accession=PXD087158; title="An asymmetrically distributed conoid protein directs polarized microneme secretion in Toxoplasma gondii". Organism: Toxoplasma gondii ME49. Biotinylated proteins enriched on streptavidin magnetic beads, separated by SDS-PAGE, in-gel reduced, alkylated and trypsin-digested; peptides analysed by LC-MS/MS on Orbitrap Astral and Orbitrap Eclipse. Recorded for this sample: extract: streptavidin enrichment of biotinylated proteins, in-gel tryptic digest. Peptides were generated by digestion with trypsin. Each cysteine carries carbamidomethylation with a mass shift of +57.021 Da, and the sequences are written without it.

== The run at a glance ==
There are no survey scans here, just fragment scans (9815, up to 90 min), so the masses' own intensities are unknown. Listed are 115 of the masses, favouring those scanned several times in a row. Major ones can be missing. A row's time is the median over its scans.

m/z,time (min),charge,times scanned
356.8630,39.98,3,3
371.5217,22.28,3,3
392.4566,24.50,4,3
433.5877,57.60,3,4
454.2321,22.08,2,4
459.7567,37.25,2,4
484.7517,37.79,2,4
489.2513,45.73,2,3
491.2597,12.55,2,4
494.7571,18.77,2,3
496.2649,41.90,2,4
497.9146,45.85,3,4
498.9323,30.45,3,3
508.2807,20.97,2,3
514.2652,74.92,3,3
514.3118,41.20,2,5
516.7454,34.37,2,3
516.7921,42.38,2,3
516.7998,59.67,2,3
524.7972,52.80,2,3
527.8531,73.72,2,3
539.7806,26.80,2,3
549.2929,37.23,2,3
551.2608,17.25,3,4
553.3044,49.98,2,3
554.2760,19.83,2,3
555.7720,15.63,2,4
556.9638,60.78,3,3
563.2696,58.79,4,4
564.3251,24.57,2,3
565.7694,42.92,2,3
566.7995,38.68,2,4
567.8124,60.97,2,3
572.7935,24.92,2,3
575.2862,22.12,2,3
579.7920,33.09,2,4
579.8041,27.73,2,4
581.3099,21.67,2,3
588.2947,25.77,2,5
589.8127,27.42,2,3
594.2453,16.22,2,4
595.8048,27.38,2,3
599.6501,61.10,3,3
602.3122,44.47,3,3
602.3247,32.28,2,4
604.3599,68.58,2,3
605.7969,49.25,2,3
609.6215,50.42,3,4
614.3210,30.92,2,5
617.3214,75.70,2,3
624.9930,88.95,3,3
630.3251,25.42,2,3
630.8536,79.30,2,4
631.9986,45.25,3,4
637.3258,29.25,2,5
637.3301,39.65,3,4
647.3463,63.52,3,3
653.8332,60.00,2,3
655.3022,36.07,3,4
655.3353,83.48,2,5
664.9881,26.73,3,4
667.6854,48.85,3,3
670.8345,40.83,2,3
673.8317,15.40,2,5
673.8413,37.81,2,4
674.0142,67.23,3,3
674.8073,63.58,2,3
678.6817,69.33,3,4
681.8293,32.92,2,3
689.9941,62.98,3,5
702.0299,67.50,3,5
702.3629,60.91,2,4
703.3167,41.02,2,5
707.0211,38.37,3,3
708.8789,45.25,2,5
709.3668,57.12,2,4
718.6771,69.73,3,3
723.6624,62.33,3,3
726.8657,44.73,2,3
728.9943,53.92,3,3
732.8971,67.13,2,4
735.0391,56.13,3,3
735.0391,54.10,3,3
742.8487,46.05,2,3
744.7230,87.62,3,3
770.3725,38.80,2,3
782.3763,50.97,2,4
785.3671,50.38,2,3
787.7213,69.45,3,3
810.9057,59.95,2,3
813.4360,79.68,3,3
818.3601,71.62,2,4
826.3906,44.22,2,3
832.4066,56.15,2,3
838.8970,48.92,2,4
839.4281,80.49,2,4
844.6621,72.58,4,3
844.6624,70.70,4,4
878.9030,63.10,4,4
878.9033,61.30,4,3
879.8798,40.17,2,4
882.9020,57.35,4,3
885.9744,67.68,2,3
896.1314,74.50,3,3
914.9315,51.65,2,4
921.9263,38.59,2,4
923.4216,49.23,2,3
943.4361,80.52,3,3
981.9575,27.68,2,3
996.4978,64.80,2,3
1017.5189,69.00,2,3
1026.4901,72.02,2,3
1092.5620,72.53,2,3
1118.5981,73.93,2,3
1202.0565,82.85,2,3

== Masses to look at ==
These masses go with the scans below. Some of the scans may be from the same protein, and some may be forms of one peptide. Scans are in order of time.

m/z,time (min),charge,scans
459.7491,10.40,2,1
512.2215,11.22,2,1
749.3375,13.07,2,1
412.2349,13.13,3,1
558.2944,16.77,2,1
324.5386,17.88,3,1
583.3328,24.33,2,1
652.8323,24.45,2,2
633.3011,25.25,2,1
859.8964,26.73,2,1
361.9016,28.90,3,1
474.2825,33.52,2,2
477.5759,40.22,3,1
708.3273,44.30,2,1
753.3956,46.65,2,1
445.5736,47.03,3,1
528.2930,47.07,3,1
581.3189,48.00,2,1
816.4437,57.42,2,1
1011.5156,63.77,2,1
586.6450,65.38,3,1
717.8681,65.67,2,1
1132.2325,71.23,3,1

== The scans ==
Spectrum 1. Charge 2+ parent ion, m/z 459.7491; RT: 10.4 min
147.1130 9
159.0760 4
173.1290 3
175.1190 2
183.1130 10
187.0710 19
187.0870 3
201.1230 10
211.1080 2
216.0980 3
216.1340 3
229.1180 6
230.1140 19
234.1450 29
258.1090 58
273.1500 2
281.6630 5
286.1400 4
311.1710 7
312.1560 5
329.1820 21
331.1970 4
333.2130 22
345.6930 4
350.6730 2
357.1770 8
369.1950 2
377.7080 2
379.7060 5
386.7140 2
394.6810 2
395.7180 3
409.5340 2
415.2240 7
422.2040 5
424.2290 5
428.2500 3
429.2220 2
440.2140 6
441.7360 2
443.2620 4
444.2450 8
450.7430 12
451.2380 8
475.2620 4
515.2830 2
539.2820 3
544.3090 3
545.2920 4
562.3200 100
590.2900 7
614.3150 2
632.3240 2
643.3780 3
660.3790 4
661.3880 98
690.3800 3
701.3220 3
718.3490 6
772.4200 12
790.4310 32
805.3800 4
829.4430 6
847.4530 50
Best candidate: AGEVTQVSK
How sure: 99%
Alternatives: none
Peak annotations: y1 = 147.1130; internal-GE-CO = 159.0760; internal-VT-CO = 173.1290; internal-VT-H2O = 183.1130; internal-GE = 187.0710; internal-VT = 201.1230; internal-EV-H2O = 211.1080; y2-H2O = 216.1340; internal-EV = 229.1180; a3 = 230.1140; y2 = 234.1450; b3 = 258.1090; y5-NH3 2+ = 273.1500; y5 2+ = 281.6630; internal-GEV = 286.1400; a4 = 329.1820; y6 2+ = 331.1970; y3 = 333.2130; b4 = 357.1770; y7-H2O 2+ = 386.7140; y7 2+ = 395.7180; y8-H2O 2+ = 415.2240; y8 2+ = 424.2290; internal-VTQV = 428.2500; b5-H2O = 440.2140; y4-H2O = 443.2620; y4-NH3 = 444.2450; precursor-H2O 2+ = 450.7430; precursor-NH3 2+ = 451.2380; y5-H2O = 544.3090; y5-NH3 = 545.2920; y5 = 562.3200; y6-H2O = 643.3780; y6 = 661.3880; y7-H2O = 772.4200; y7 = 790.4310; y8-H2O = 829.4430; y8 = 847.4530

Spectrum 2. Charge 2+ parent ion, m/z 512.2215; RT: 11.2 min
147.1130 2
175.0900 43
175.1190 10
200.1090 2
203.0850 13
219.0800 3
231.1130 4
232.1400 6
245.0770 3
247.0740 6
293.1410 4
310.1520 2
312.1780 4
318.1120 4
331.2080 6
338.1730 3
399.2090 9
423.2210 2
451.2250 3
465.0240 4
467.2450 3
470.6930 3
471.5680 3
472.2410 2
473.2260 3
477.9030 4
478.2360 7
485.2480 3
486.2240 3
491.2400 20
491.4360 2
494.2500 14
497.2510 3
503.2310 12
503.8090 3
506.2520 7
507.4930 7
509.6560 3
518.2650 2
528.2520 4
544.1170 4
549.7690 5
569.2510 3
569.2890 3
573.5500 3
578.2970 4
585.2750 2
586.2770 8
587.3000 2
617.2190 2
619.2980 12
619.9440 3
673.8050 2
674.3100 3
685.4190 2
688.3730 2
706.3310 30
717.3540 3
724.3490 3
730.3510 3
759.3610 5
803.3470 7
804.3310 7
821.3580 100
Best candidate: AMDSQCVGR
How sure: 99%
Alternatives: none
Peak annotations: a2 = 175.0900; y1 = 175.1190; b2 = 203.0850; internal-MD-CO = 219.0800; y2 = 232.1400; internal-MD = 247.0740; y5 2+ = 310.1520; b3 = 318.1120; y3 = 331.2080; y4-H2O = 473.2260; y4 = 491.2400; y5 = 619.2980; y6 = 706.3310; y7-H2O = 803.3470; y7-NH3 = 804.3310; y7 = 821.3580

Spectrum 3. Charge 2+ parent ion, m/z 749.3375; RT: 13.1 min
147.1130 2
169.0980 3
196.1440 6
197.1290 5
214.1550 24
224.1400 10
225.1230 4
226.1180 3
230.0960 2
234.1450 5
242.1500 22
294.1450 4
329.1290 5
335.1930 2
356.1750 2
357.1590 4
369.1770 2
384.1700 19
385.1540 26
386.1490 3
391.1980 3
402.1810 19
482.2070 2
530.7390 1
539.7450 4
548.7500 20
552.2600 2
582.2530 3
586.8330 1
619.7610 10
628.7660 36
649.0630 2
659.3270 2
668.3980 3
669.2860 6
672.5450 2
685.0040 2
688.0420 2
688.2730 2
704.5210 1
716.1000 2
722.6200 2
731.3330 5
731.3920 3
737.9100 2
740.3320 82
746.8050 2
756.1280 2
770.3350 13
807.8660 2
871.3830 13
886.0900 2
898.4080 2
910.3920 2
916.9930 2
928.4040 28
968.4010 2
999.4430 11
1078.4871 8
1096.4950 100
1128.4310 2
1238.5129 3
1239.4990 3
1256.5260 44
Best candidate: QICPAGTTSSCTSK
How sure: 99%
Alternatives: none
Peak annotations: y1 = 147.1130; internal-PA = 169.0980; a2 = 214.1550; b2-H2O = 224.1400; b2-NH3 = 225.1230; internal-PAG = 226.1180; y2 = 234.1450; b2 = 242.1500; internal-CPA = 329.1290; y3 = 335.1930; b3-H2O = 384.1700; b3-NH3 = 385.1540; internal-CPAG = 386.1490; b3 = 402.1810; b4-NH3 = 482.2070; y11-H2O 2+ = 539.7450; y11 2+ = 548.7500; b5-H2O = 552.2600; y5 = 582.2530; y12-H2O 2+ = 619.7610; y12 2+ = 628.7660; y6 = 669.2860; precursor-H2O 2+ = 740.3320; y7 = 770.3350; y8 = 871.3830; b9-H2O = 898.4080; y9-H2O = 910.3920; y9 = 928.4040; y10 = 999.4430; y11-H2O = 1078.4871; y11 = 1096.4950; y12-H2O = 1238.5129; y12-NH3 = 1239.4990; y12 = 1256.5260

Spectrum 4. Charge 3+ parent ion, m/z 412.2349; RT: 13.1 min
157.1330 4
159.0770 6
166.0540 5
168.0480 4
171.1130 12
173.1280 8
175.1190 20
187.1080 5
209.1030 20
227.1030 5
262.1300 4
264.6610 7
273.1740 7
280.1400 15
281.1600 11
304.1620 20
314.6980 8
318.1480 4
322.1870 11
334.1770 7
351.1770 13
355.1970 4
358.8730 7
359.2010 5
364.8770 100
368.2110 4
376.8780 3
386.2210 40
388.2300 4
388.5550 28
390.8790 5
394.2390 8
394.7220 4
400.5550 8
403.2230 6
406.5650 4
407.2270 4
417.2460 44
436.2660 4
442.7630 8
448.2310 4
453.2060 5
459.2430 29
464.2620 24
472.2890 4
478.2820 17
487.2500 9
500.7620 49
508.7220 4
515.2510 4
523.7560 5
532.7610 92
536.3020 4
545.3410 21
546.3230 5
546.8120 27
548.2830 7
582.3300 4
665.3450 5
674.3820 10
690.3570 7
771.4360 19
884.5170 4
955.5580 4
Best candidate: AAHALPEKIER
How sure: 99%
Alternatives: none
Peak annotations: y1 = 175.1190; b3-H2O = 262.1300; y4-NH3 2+ = 264.6610; y4 2+ = 273.1740; b3 = 280.1400; b6 2+ = 281.1600; y2 = 304.1620; internal-HAL = 322.1870; b4 = 351.1770; internal-PEK = 355.1970; y9 3+ = 364.8770; y6 2+ = 386.2210; y10 3+ = 388.5550; y3 = 417.2460; a5 = 436.2660; y7 2+ = 442.7630; b5 = 464.2620; y8 2+ = 478.2820; y4 = 545.3410; y9 2+ = 546.8120; y10 2+ = 582.3300; y5 = 674.3820; b7 = 690.3570; y6 = 771.4360; y7 = 884.5170; y8 = 955.5580

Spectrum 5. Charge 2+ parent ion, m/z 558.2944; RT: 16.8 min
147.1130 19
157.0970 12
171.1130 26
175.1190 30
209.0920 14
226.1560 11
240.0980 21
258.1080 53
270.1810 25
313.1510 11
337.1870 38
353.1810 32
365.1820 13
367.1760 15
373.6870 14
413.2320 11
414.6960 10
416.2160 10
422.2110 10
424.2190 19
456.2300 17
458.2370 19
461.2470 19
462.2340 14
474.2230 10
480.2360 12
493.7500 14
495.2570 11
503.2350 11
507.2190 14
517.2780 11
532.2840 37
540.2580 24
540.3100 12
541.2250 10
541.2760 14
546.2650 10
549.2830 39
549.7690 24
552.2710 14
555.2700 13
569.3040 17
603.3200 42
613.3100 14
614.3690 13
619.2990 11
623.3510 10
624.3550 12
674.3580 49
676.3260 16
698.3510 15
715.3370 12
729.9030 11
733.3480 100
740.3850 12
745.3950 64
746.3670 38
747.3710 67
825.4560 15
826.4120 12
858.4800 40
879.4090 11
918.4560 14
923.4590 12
Best candidate: EQIAAAAAAGSR
How sure: 99%
Alternatives: none
Peak annotations: y1 = 175.1190; b2-H2O = 240.0980; b2 = 258.1080; b3-H2O = 353.1810; b4-H2O = 424.2190; y5 = 461.2470; b5-H2O = 495.2570; y6 = 532.2840; precursor-H2O 2+ = 549.2830; y7 = 603.3200; y8 = 674.3580; y9 = 745.3950; y10 = 858.4800; b11-H2O = 923.4590

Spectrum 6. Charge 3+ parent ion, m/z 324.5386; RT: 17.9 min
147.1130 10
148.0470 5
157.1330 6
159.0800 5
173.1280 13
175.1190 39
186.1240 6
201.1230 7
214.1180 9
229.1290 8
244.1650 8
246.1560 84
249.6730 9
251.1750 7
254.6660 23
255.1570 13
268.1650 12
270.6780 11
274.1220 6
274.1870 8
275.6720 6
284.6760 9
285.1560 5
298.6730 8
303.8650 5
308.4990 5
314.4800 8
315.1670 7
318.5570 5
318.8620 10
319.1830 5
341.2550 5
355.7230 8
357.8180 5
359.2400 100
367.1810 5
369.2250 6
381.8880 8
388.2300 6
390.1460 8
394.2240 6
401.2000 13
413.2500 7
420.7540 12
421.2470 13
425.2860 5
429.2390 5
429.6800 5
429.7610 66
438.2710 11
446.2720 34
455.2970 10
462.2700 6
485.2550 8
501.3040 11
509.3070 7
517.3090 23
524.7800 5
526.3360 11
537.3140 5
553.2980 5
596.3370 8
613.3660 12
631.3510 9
Best candidate: LKVNASLAR
How sure: 99%
Alternatives: none
Peak annotations: internal-SL-CO = 173.1280; y1 = 175.1190; internal-VN-CO = 186.1240; internal-SL = 201.1230; internal-VN = 214.1180; y2-NH3 = 229.1290; y2 = 246.1560; b5-H2O 2+ = 254.6660; b5-NH3 2+ = 255.1570; internal-VNA = 285.1560; b6-NH3 2+ = 298.6730; precursor-NH3 3+ = 318.8620; b3 = 341.2550; y3 = 359.2400; internal-KVNA = 413.2500; y8-H2O 2+ = 420.7540; y8-NH3 2+ = 421.2470; y8 2+ = 429.7610; b4-NH3 = 438.2710; y4 = 446.2720; b4 = 455.2970; b5-NH3 = 509.3070; y5 = 517.3090; b5 = 526.3360; b6-NH3 = 596.3370; b6 = 613.3660; y6 = 631.3510

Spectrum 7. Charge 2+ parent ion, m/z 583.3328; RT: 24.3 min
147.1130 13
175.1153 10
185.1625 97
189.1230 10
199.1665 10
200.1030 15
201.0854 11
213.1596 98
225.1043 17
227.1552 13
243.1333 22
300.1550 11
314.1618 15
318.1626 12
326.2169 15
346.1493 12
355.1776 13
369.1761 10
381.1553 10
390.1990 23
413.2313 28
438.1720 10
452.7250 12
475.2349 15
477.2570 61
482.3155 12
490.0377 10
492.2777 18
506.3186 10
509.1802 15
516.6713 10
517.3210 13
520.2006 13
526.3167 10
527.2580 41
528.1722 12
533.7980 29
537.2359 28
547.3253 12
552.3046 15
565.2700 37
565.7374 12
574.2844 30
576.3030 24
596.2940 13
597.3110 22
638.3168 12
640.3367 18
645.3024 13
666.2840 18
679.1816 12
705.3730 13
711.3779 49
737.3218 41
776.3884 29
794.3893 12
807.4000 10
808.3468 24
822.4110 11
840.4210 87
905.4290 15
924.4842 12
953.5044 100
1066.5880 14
Best candidate: VLIEAIHNEK
How sure: 99%
Alternatives: none
Peak annotations: y1 = 147.1130; a2 = 185.1625; internal-EA = 201.0854; b2 = 213.1596; internal-IE = 243.1333; y3 = 390.1990; y8 2+ = 477.2570; y4 = 527.2580; y9 2+ = 533.7980; y5 = 640.3367; y6 = 711.3779; y7-H2O = 822.4110; y7 = 840.4210; y8 = 953.5044; y9 = 1066.5880

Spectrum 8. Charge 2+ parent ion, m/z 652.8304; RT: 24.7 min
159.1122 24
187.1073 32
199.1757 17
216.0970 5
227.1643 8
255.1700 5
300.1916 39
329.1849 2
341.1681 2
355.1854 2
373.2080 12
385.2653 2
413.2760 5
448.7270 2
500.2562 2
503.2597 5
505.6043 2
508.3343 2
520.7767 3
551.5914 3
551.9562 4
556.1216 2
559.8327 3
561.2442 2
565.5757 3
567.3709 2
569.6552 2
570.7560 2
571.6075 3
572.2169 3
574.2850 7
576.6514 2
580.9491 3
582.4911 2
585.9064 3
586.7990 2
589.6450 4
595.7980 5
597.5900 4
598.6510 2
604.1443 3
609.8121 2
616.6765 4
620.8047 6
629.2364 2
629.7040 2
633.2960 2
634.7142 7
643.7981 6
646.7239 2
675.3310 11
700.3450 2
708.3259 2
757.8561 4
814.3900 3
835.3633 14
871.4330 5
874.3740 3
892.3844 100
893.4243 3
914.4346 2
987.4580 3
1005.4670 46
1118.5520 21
Best candidate: SVIIGCTGGSPEK
How sure: 99%
Alternatives: none
Peak annotations: a2 = 159.1122; b2 = 187.1073; internal-TGG = 216.0970; b3 = 300.1916; y3 = 373.2080; b4 = 413.2760; y6 = 574.2850; y7 = 675.3310; y8 = 835.3633; y9-H2O = 874.3740; y9 = 892.3844; b10-H2O = 914.4346; y10-H2O = 987.4580; y10 = 1005.4670; y11 = 1118.5520

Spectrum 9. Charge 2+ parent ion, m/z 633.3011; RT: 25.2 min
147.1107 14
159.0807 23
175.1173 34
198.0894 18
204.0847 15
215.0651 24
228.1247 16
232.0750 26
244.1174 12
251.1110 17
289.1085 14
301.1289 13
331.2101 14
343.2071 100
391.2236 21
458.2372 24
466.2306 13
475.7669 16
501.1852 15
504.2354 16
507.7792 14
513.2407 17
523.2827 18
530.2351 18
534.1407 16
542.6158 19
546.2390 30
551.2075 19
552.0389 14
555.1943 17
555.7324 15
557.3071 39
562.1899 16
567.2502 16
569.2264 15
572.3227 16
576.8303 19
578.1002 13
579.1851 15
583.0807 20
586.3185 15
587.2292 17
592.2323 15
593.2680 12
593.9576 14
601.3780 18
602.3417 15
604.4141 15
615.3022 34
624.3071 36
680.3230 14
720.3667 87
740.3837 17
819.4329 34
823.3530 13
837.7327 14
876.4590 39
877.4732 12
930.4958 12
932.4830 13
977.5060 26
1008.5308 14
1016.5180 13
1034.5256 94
Best candidate: ACGTGVYVDPAR
How sure: 99%
Alternatives: none
Peak annotations: y1 = 175.1173; b2 = 232.0750; y3 = 343.2071; y4 = 458.2372; b6 = 546.2390; y5 = 557.3071; precursor-H2O 2+ = 624.3071; y6 = 720.3667; y7 = 819.4329; y8 = 876.4590; y9 = 977.5060; y10-H2O = 1016.5180; y10 = 1034.5256

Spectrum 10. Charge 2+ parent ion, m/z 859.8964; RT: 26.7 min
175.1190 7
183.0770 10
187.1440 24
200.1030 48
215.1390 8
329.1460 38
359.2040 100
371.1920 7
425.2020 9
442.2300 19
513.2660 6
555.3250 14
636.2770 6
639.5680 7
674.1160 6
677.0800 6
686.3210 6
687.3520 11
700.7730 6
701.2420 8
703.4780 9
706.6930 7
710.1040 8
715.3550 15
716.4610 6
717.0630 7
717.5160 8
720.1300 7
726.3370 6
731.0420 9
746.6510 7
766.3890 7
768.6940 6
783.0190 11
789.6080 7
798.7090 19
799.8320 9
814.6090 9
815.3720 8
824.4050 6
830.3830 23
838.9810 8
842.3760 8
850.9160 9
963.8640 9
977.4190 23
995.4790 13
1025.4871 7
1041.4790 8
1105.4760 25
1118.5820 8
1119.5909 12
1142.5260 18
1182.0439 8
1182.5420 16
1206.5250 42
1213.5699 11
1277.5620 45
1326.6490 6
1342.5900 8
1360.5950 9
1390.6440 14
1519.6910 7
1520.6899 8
Best candidate: AQELATQM(ox)DCPVPSR
How sure: 99%
Alternatives: none
Peak annotations: y1 = 175.1190; b2-NH3 = 183.0770; b2 = 200.1030; b3 = 329.1460; y3 = 359.2040; internal-QEL = 371.1920; b4-NH3 = 425.2020; b4 = 442.2300; b5 = 513.2660; y5 = 555.3250; y6 = 715.3550; y14-H2O 2+ = 815.3720; y7 = 830.3830; y8 = 977.4190; y9-CH4SO = 1041.4790; y9 = 1105.4760; y10-CH4SO = 1142.5260; y10 = 1206.5250; y11-CH4SO = 1213.5699; y11 = 1277.5620; y12-CH4SO = 1326.6490; b12 = 1360.5950; y12 = 1390.6440; y13 = 1519.6910; y13 isotope = 1520.6899

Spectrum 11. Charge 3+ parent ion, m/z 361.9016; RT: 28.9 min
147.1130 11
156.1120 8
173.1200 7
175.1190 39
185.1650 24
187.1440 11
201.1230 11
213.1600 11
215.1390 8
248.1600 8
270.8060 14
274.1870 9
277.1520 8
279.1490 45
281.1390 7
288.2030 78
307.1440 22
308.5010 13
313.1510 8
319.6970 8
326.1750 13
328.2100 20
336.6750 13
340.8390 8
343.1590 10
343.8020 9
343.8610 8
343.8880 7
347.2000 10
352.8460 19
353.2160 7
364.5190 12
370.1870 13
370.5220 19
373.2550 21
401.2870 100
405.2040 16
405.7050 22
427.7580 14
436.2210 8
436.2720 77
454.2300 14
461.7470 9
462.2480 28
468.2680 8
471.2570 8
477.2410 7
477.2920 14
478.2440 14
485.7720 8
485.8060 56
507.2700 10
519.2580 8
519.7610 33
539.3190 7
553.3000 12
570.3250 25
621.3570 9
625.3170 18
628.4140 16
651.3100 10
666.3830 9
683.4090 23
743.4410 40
Best candidate: LVKDNLIIR
How sure: 99%
Alternatives: none
Peak annotations: y1 = 175.1190; a2 = 185.1650; b2 = 213.1600; b5-NH3 2+ = 277.1520; y2 = 288.2030; internal-DNL = 343.1590; y3 = 401.2870; y7-NH3 2+ = 427.7580; y7 2+ = 436.2720; internal-KDNL = 471.2570; y8-NH3 2+ = 477.2920; y8 2+ = 485.8060; b5-NH3 = 553.3000; b5 = 570.3250; y5 = 628.4140; b6-NH3 = 666.3830; b6 = 683.4090; y6 = 743.4410

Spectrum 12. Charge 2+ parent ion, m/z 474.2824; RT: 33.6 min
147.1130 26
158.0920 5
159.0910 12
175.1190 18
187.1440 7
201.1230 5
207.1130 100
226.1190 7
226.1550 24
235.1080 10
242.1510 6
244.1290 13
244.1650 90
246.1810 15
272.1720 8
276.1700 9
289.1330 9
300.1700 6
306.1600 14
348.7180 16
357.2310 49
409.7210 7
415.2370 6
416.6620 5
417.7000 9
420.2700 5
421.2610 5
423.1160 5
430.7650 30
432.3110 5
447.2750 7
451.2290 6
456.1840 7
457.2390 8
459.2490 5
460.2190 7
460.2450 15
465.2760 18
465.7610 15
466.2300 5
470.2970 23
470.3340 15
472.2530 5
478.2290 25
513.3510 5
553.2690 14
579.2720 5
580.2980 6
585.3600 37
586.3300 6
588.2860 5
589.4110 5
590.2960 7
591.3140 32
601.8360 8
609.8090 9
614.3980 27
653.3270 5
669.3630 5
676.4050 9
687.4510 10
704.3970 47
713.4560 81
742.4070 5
Best candidate: SFKDILPK
How sure: 99%
Alternatives: none
Peak annotations: y1 = 147.1130; a2 = 207.1130; y2-H2O = 226.1550; b2 = 235.1080; internal-KD = 244.1290; y2 = 244.1650; internal-FK = 276.1700; y6-NH3 2+ = 348.7180; y6 2+ = 357.2310; y7 2+ = 430.7650; b4-H2O = 460.2190; precursor-H2O 2+ = 465.2760; internal-KDIL = 470.2970; y4 = 470.3340; b4 = 478.2290; y5 = 585.3600; b5 = 591.3140; a6 = 676.4050; b6 = 704.3970; y6 = 713.4560

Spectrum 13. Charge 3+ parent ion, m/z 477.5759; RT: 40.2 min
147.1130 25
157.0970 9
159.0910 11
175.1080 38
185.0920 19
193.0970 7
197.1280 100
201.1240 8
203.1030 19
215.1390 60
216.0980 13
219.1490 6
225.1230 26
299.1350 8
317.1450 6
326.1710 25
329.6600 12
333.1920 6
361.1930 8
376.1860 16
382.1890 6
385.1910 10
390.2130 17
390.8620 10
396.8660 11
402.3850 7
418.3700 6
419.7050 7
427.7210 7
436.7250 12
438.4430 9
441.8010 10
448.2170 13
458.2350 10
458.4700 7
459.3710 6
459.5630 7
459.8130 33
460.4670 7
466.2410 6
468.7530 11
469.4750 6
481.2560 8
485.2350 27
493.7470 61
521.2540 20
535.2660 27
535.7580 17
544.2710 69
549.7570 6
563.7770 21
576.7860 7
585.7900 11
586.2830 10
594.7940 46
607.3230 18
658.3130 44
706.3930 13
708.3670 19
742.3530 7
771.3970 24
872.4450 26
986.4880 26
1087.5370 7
Best candidate: EITTNTLHMGWK
How sure: 99%
Alternatives: none
Peak annotations: y1 = 147.1130; immonium W = 159.0910; internal-TT-CO = 175.1080; internal-TT-H2O = 185.0920; internal-TT = 203.1030; a2 = 215.1390; internal-TN = 216.0980; b2-H2O = 225.1230; internal-TTN-H2O = 299.1350; internal-TTN = 317.1450; b3-H2O = 326.1710; y5 2+ = 329.6600; y2 = 333.1920; internal-LHM = 382.1890; y3 = 390.2130; y10 3+ = 396.8660; y7-H2O 2+ = 427.7210; y7 2+ = 436.7250; internal-NTLH = 466.2410; y8-NH3 2+ = 485.2350; y8 2+ = 493.7470; y4 = 521.2540; y9-H2O 2+ = 535.2660; y9-NH3 2+ = 535.7580; y9 2+ = 544.2710; y10-H2O 2+ = 585.7900; y10-NH3 2+ = 586.2830; y10 2+ = 594.7940; y5 = 658.3130; y6 = 771.3970; y7 = 872.4450; y8 = 986.4880; y9 = 1087.5370

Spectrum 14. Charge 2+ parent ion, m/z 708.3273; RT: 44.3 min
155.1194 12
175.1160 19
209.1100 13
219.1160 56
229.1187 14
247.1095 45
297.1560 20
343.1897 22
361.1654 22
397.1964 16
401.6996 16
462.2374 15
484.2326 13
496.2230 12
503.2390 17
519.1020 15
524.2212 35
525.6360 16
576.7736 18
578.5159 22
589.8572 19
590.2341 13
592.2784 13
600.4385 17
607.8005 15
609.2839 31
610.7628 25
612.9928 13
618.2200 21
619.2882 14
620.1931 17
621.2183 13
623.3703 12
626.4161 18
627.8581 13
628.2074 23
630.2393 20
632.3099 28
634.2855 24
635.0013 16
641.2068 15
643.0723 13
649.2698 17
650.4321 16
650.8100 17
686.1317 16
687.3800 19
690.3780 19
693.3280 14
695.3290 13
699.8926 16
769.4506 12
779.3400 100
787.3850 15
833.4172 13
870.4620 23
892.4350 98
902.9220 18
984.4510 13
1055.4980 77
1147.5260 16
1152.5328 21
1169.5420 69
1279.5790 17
Best candidate: M(ox)VNYIFECPAR
How sure: 99%
Alternatives: none
Peak annotations: y1 = 175.1160; a2 = 219.1160; b2 = 247.1095; b3-CH4SO = 297.1560; a4 = 496.2230; y4 = 503.2390; b4 = 524.2212; b5-H2O = 619.2882; y6 = 779.3400; y7 = 892.4350; y8 = 1055.4980; y9-NH3 = 1152.5328; y9 = 1169.5420

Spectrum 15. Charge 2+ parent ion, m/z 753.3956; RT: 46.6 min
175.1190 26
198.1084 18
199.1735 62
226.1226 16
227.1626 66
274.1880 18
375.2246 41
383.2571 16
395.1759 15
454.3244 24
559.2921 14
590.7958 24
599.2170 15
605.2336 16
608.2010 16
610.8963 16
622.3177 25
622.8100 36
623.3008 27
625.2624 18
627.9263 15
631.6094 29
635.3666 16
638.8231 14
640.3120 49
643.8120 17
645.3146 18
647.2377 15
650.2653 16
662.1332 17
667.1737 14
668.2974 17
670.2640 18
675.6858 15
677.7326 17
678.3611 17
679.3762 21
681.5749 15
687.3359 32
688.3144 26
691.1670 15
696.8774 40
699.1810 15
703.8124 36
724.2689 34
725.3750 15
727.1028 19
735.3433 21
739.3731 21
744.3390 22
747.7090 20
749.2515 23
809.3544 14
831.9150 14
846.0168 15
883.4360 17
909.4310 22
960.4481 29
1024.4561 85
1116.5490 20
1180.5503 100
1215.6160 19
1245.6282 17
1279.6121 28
Best candidate: LLVGVDCM(ox)QVTVR
How sure: 99%
Alternatives: none
Peak annotations: y1 = 175.1190; y2 = 274.1880; y11 2+ = 640.3120; y7 = 909.4310; y8 = 1024.4561; y10-CH4SO = 1116.5490; y10 = 1180.5503; y11-CH4SO = 1215.6160; y11 = 1279.6121

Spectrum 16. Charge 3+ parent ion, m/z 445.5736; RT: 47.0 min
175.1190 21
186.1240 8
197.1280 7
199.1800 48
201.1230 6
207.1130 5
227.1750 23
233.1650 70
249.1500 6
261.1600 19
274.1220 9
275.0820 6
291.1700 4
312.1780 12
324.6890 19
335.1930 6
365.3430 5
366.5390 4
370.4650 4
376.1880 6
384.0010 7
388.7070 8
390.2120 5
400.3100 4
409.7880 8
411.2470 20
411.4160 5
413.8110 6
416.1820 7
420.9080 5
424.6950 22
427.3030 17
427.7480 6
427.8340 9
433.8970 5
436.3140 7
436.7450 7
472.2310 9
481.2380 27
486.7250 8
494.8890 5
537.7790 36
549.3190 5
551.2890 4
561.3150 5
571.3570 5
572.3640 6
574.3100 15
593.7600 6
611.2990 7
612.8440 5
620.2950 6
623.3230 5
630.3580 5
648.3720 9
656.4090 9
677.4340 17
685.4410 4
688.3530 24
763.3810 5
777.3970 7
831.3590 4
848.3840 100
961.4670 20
Best candidate: FIIICNYVHR
How sure: 99%
Alternatives: none
Peak annotations: y1 = 175.1190; internal-II-CO = 199.1800; internal-II = 227.1750; a2 = 233.1650; b2 = 261.1600; internal-IC = 274.1220; internal-CN = 275.0820; y2 = 312.1780; y3 = 411.2470; y6-NH3 2+ = 416.1820; y6 2+ = 424.6950; y7 2+ = 481.2380; y8 2+ = 537.7790; y4 = 574.3100; y5 = 688.3530; y6-NH3 = 831.3590; y6 = 848.3840; y7 = 961.4670

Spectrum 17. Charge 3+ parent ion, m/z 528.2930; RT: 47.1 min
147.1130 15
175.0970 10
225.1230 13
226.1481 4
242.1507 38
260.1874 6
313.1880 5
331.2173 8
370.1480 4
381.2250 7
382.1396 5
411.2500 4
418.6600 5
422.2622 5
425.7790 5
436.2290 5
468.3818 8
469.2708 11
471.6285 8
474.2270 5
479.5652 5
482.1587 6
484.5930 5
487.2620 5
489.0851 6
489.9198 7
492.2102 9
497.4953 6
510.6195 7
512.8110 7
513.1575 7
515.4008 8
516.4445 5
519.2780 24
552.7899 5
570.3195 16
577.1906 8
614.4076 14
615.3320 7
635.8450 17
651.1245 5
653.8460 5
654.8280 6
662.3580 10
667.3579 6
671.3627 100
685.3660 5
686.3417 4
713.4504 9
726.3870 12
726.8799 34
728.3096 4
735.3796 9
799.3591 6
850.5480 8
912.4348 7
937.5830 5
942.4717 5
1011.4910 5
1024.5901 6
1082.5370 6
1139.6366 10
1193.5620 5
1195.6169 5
Best candidate: LQAMDSSHVALVALK
How sure: 99%
Alternatives: none
Peak annotations: y1 = 147.1130; b2-NH3 = 225.1230; b2 = 242.1507; b3 = 313.1880; y8 2+ = 425.7790; y10 2+ = 512.8110; y11 2+ = 570.3195; y12 2+ = 635.8450; y13-H2O 2+ = 662.3580; y13 2+ = 671.3627; y14-H2O 2+ = 726.3870; y14-NH3 2+ = 726.8799; y8 = 850.5480; y9 = 937.5830; y11 = 1139.6366

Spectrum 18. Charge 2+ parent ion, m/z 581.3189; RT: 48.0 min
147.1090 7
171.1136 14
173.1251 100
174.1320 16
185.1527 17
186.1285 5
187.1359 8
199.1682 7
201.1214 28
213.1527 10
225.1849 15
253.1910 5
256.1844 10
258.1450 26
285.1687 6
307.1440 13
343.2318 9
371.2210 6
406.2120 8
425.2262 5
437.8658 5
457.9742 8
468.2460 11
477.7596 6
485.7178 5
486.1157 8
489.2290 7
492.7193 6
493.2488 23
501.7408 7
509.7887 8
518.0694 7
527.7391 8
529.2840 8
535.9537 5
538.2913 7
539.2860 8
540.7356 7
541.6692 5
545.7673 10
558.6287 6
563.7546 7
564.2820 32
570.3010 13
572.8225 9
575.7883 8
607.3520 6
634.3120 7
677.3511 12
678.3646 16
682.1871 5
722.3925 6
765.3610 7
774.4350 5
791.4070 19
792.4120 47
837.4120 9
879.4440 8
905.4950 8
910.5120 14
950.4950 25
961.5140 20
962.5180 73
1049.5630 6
Best candidate: SLGLNLASVCK
How sure: 99%
Alternatives: none
Peak annotations: b2 = 201.1214; b3 = 258.1450; y2 = 307.1440; y3 = 406.2120; b5-NH3 = 468.2460; y4 = 493.2488; y10-NH3 2+ = 529.2840; y5 = 564.2820; y7 = 791.4070; y9 = 961.5140

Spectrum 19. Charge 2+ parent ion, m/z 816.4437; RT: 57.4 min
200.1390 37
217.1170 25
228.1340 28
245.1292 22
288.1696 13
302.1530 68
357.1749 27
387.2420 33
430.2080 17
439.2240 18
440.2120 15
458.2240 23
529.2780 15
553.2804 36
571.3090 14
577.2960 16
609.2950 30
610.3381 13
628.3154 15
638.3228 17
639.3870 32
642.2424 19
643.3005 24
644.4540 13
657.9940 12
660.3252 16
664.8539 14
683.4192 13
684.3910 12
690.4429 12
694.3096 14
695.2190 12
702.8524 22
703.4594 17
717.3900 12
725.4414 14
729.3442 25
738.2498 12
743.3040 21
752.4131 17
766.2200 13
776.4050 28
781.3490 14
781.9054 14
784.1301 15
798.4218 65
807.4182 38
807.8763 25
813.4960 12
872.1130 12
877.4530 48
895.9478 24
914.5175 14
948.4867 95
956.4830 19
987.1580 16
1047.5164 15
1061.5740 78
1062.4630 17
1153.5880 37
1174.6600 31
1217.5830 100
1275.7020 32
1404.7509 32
Best candidate: NLETLLATHSLYTR
How sure: 99%
Alternatives: none
Peak annotations: a2 = 200.1390; b2 = 228.1340; b3 = 357.1749; y3 = 439.2240; b4-H2O = 440.2120; b4 = 458.2240; b5 = 571.3090; b6 = 684.3910; y6 = 776.4050; y7 = 877.4530; y8 = 948.4867; y9 = 1061.5740; y10 = 1174.6600; y11 = 1275.7020; y12 = 1404.7509

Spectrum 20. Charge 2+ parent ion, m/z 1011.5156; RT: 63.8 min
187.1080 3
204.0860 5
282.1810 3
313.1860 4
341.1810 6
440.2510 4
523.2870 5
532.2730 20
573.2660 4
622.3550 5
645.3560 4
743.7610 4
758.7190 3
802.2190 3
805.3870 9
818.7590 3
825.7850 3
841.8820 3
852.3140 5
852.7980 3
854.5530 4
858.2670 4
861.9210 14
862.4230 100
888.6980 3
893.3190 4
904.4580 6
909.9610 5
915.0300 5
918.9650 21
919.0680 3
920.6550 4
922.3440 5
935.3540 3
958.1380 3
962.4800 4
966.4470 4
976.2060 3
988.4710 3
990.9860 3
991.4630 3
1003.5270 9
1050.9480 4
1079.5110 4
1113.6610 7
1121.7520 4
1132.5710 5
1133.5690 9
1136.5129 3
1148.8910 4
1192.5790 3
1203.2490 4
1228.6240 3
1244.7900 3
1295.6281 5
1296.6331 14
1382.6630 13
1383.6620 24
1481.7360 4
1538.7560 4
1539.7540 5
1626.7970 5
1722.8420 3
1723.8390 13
Best candidate: VSLPSGVSYEVVCLPSGGSK
How sure: 99%
Alternatives: none
Peak annotations: b2 = 187.1080; b3-H2O = 282.1810; internal-PSGV = 341.1810; b6-H2O = 523.2870; y6 = 532.2730; b7-H2O = 622.3550; y7 = 645.3560; y8 = 805.3870; y17 2+ = 861.9210; y9 = 904.4580; y18-NH3 2+ = 909.9610; y10 = 1003.5270; y11 = 1132.5710; y12 = 1295.6281; y13 = 1382.6630; y14 = 1481.7360; y15 = 1538.7560; y15 isotope = 1539.7540; y17 = 1722.8420

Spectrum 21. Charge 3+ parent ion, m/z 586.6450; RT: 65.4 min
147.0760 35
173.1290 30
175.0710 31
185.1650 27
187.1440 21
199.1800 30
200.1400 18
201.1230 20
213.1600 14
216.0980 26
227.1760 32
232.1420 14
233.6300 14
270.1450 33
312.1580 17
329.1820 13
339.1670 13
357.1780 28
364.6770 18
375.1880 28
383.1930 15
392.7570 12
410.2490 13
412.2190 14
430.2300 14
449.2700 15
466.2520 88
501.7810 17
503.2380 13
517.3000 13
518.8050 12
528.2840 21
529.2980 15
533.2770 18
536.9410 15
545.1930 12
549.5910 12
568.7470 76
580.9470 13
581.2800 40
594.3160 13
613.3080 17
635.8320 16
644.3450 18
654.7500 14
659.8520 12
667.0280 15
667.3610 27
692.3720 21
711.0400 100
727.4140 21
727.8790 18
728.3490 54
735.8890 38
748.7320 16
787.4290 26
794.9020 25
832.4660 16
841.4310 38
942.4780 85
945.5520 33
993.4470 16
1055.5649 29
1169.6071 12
Best candidate: SSLSITNLTLFDPHGR
How sure: 99%
Alternatives: none
Peak annotations: a2 = 147.0760; internal-SL-CO = 173.1290; b2 = 175.0710; internal-SL = 201.1230; internal-TN = 216.0980; y2 = 232.1420; y4 2+ = 233.6300; b3-H2O = 270.1450; internal-ITN = 329.1820; b4-H2O = 357.1780; y6 2+ = 364.6770; b4 = 375.1880; y7-H2O 2+ = 412.2190; internal-TNLT = 430.2300; y4 = 466.2520; y9 2+ = 528.2840; y5 = 581.2800; y11 2+ = 635.8320; y12 2+ = 692.3720; y6 = 728.3490; y13 2+ = 735.8890; y7 = 841.4310; y8 = 942.4780; y9 = 1055.5649; y10 = 1169.6071

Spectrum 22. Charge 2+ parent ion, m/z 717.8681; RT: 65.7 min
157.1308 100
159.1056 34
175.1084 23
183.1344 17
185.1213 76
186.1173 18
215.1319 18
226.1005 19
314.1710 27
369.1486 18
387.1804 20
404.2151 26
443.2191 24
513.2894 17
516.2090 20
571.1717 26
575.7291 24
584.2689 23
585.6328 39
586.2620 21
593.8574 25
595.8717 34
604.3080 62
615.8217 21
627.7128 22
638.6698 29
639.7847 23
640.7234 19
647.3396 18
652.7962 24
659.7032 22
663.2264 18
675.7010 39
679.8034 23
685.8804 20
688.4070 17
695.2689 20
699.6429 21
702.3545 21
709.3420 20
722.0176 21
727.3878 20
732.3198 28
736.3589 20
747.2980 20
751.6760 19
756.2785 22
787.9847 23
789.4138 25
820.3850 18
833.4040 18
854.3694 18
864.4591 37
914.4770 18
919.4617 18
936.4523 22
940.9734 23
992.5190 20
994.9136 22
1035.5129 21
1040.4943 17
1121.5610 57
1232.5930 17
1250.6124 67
Best candidate: AIEEQFIAEWAK
How sure: 90%
Alternatives: none
Peak annotations: a2 = 157.1308; b3 = 314.1710; y5 = 604.3080; y7 = 864.4591; y8 = 992.5190; y9 = 1121.5610; y10-H2O = 1232.5930; y10 = 1250.6124

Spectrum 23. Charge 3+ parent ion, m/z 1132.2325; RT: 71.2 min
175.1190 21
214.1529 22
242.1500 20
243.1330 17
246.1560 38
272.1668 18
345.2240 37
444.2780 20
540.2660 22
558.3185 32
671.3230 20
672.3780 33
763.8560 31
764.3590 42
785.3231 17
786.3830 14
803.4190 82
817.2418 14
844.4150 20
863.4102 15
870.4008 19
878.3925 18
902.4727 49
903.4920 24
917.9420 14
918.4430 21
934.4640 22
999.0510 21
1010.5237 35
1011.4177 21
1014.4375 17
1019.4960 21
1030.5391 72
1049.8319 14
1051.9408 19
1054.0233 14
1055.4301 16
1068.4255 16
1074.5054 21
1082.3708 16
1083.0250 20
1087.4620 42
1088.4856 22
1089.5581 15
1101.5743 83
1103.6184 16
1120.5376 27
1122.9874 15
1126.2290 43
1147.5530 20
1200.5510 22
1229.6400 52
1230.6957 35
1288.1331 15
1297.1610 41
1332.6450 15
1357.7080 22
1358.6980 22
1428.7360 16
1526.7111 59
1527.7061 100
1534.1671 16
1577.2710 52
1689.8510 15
Best candidate: QLSVEMNPHLEALNQFNAQQAQVMNNVVAR selected as M+1
How sure: 75%
Alternatives: QLSVEMNPHLEALN(deam)QFNAQQAQVMNNVVAR, 5%; something unlisted, 20%
Deamidation and a 13C precursor both add about 1 Da.
Peak annotations for the leading candidate: y1 = 175.1190; a2 = 214.1529; b2 = 242.1500; internal-LE = 243.1330; y2 = 246.1560; y3 = 345.2240; b5-NH3 = 540.2660; y6 = 672.3780; y7 = 803.4190; b15-NH3 2+ = 844.4150; b16-NH3 2+ = 917.9420; b16-NH3 2+ isotope = 918.4430; y9 = 1030.5391; b19-NH3 2+ = 1074.5054; b19 2+ = 1083.0250; y10 = 1101.5743; precursor-NH3 3+ = 1126.2290; y11 = 1229.6400; y23-NH3 2+ = 1288.1331; y12 = 1357.7080; y13 = 1428.7360; y15 = 1689.8510

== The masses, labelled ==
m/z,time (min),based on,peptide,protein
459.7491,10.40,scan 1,AGEVTQVSK,IMC7
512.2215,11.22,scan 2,AMDSQCVGR,holo-[acyl-carrier-protein] synthase (S8ET05)
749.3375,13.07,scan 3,QICPAGTTSSCTSK,Major surface antigen p30 (P13664)
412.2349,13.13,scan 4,AAHALPEKIER,holo-[acyl-carrier-protein] synthase (S8ET05)
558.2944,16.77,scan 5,EQIAAAAAAGSR,RPS25
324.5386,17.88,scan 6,LKVNASLAR,RPS25
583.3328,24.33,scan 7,VLIEAIHNEK,RPL19
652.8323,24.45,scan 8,SVIIGCTGGSPEK,Major surface antigen p30 (P13664)
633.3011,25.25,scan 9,ACGTGVYVDPAR,holo-[acyl-carrier-protein] synthase (S8ET05)
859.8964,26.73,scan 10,AQELATQM(ox)DCPVPSR,IMC7
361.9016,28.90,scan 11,LVKDNLIIR,RPL19
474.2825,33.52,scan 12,SFKDILPK,Major surface antigen p30 (P13664)
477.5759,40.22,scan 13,EITTNTLHMGWK,IMC7
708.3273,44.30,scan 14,M(ox)VNYIFECPAR,IMC7
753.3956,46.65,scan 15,LLVGVDCM(ox)QVTVR,holo-[acyl-carrier-protein] synthase (S8ET05)
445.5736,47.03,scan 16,FIIICNYVHR,"Replication factor C subunit 2, putative (A0A125YUA5)"
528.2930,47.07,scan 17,LQAMDSSHVALVALK,PCNA1
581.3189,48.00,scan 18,SLGLNLASVCK,PCNA1
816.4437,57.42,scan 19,NLETLLATHSLYTR,Prefoldin subunit protein (A0A125YPK5)
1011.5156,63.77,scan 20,VSLPSGVSYEVVCLPSGGSK,peptidylprolyl isomerase (S8F5H8)
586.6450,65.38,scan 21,SSLSITNLTLFDPHGR,DNA topoisomerase 2 (S8ERM4)
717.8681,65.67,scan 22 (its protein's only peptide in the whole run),AIEEQFIAEWAK,Bromo domain-containing protein (S8F219) (rests on one peptide)
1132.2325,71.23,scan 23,QLSVEMNPHLEALNQFNAQQAQVMNNVVAR selected as M+1 (uncertain),IMC7

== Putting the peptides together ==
- Scans 1, 10, 13, 14 and 23: 5 peptides of Alveolin domain containing intermediate filament IMC7 (IMC7, S8GJM7). These scans cover residues 68-79, 129-139, 212-220 and 231-275 of its 429 residues.
- Scans 2, 4, 9 and 15: 4 peptides of holo-[acyl-carrier-protein] synthase (TGME49_214440, S8ET05). These scans cover residues 115-125, 163-175, 188-196 and 230-241 of its 437 residues.
- Scans 3, 8 and 12: 3 peptides of Major surface antigen p30 (P13664). These scans cover residues 100-113, 242-249 and 280-292 of its 336 residues.
- Scans 5 and 6: 2 peptides of 40S ribosomal protein S25 (RPS25, S8GAY1). These scans cover residues 63-74 and 122-130 of its 161 residues.
- Scans 7 and 11: 2 peptides of Ribosomal protein RPL19 (RPL19, A0A125YMW1). These scans cover residues 43-51 and 136-145 of its 187 residues.
- Scans 17 and 18: 2 peptides of DNA sliding clamp PCNA (PCNA1, A0A125YTT1). These scans cover residues 37-51 and 67-77 of its 317 residues.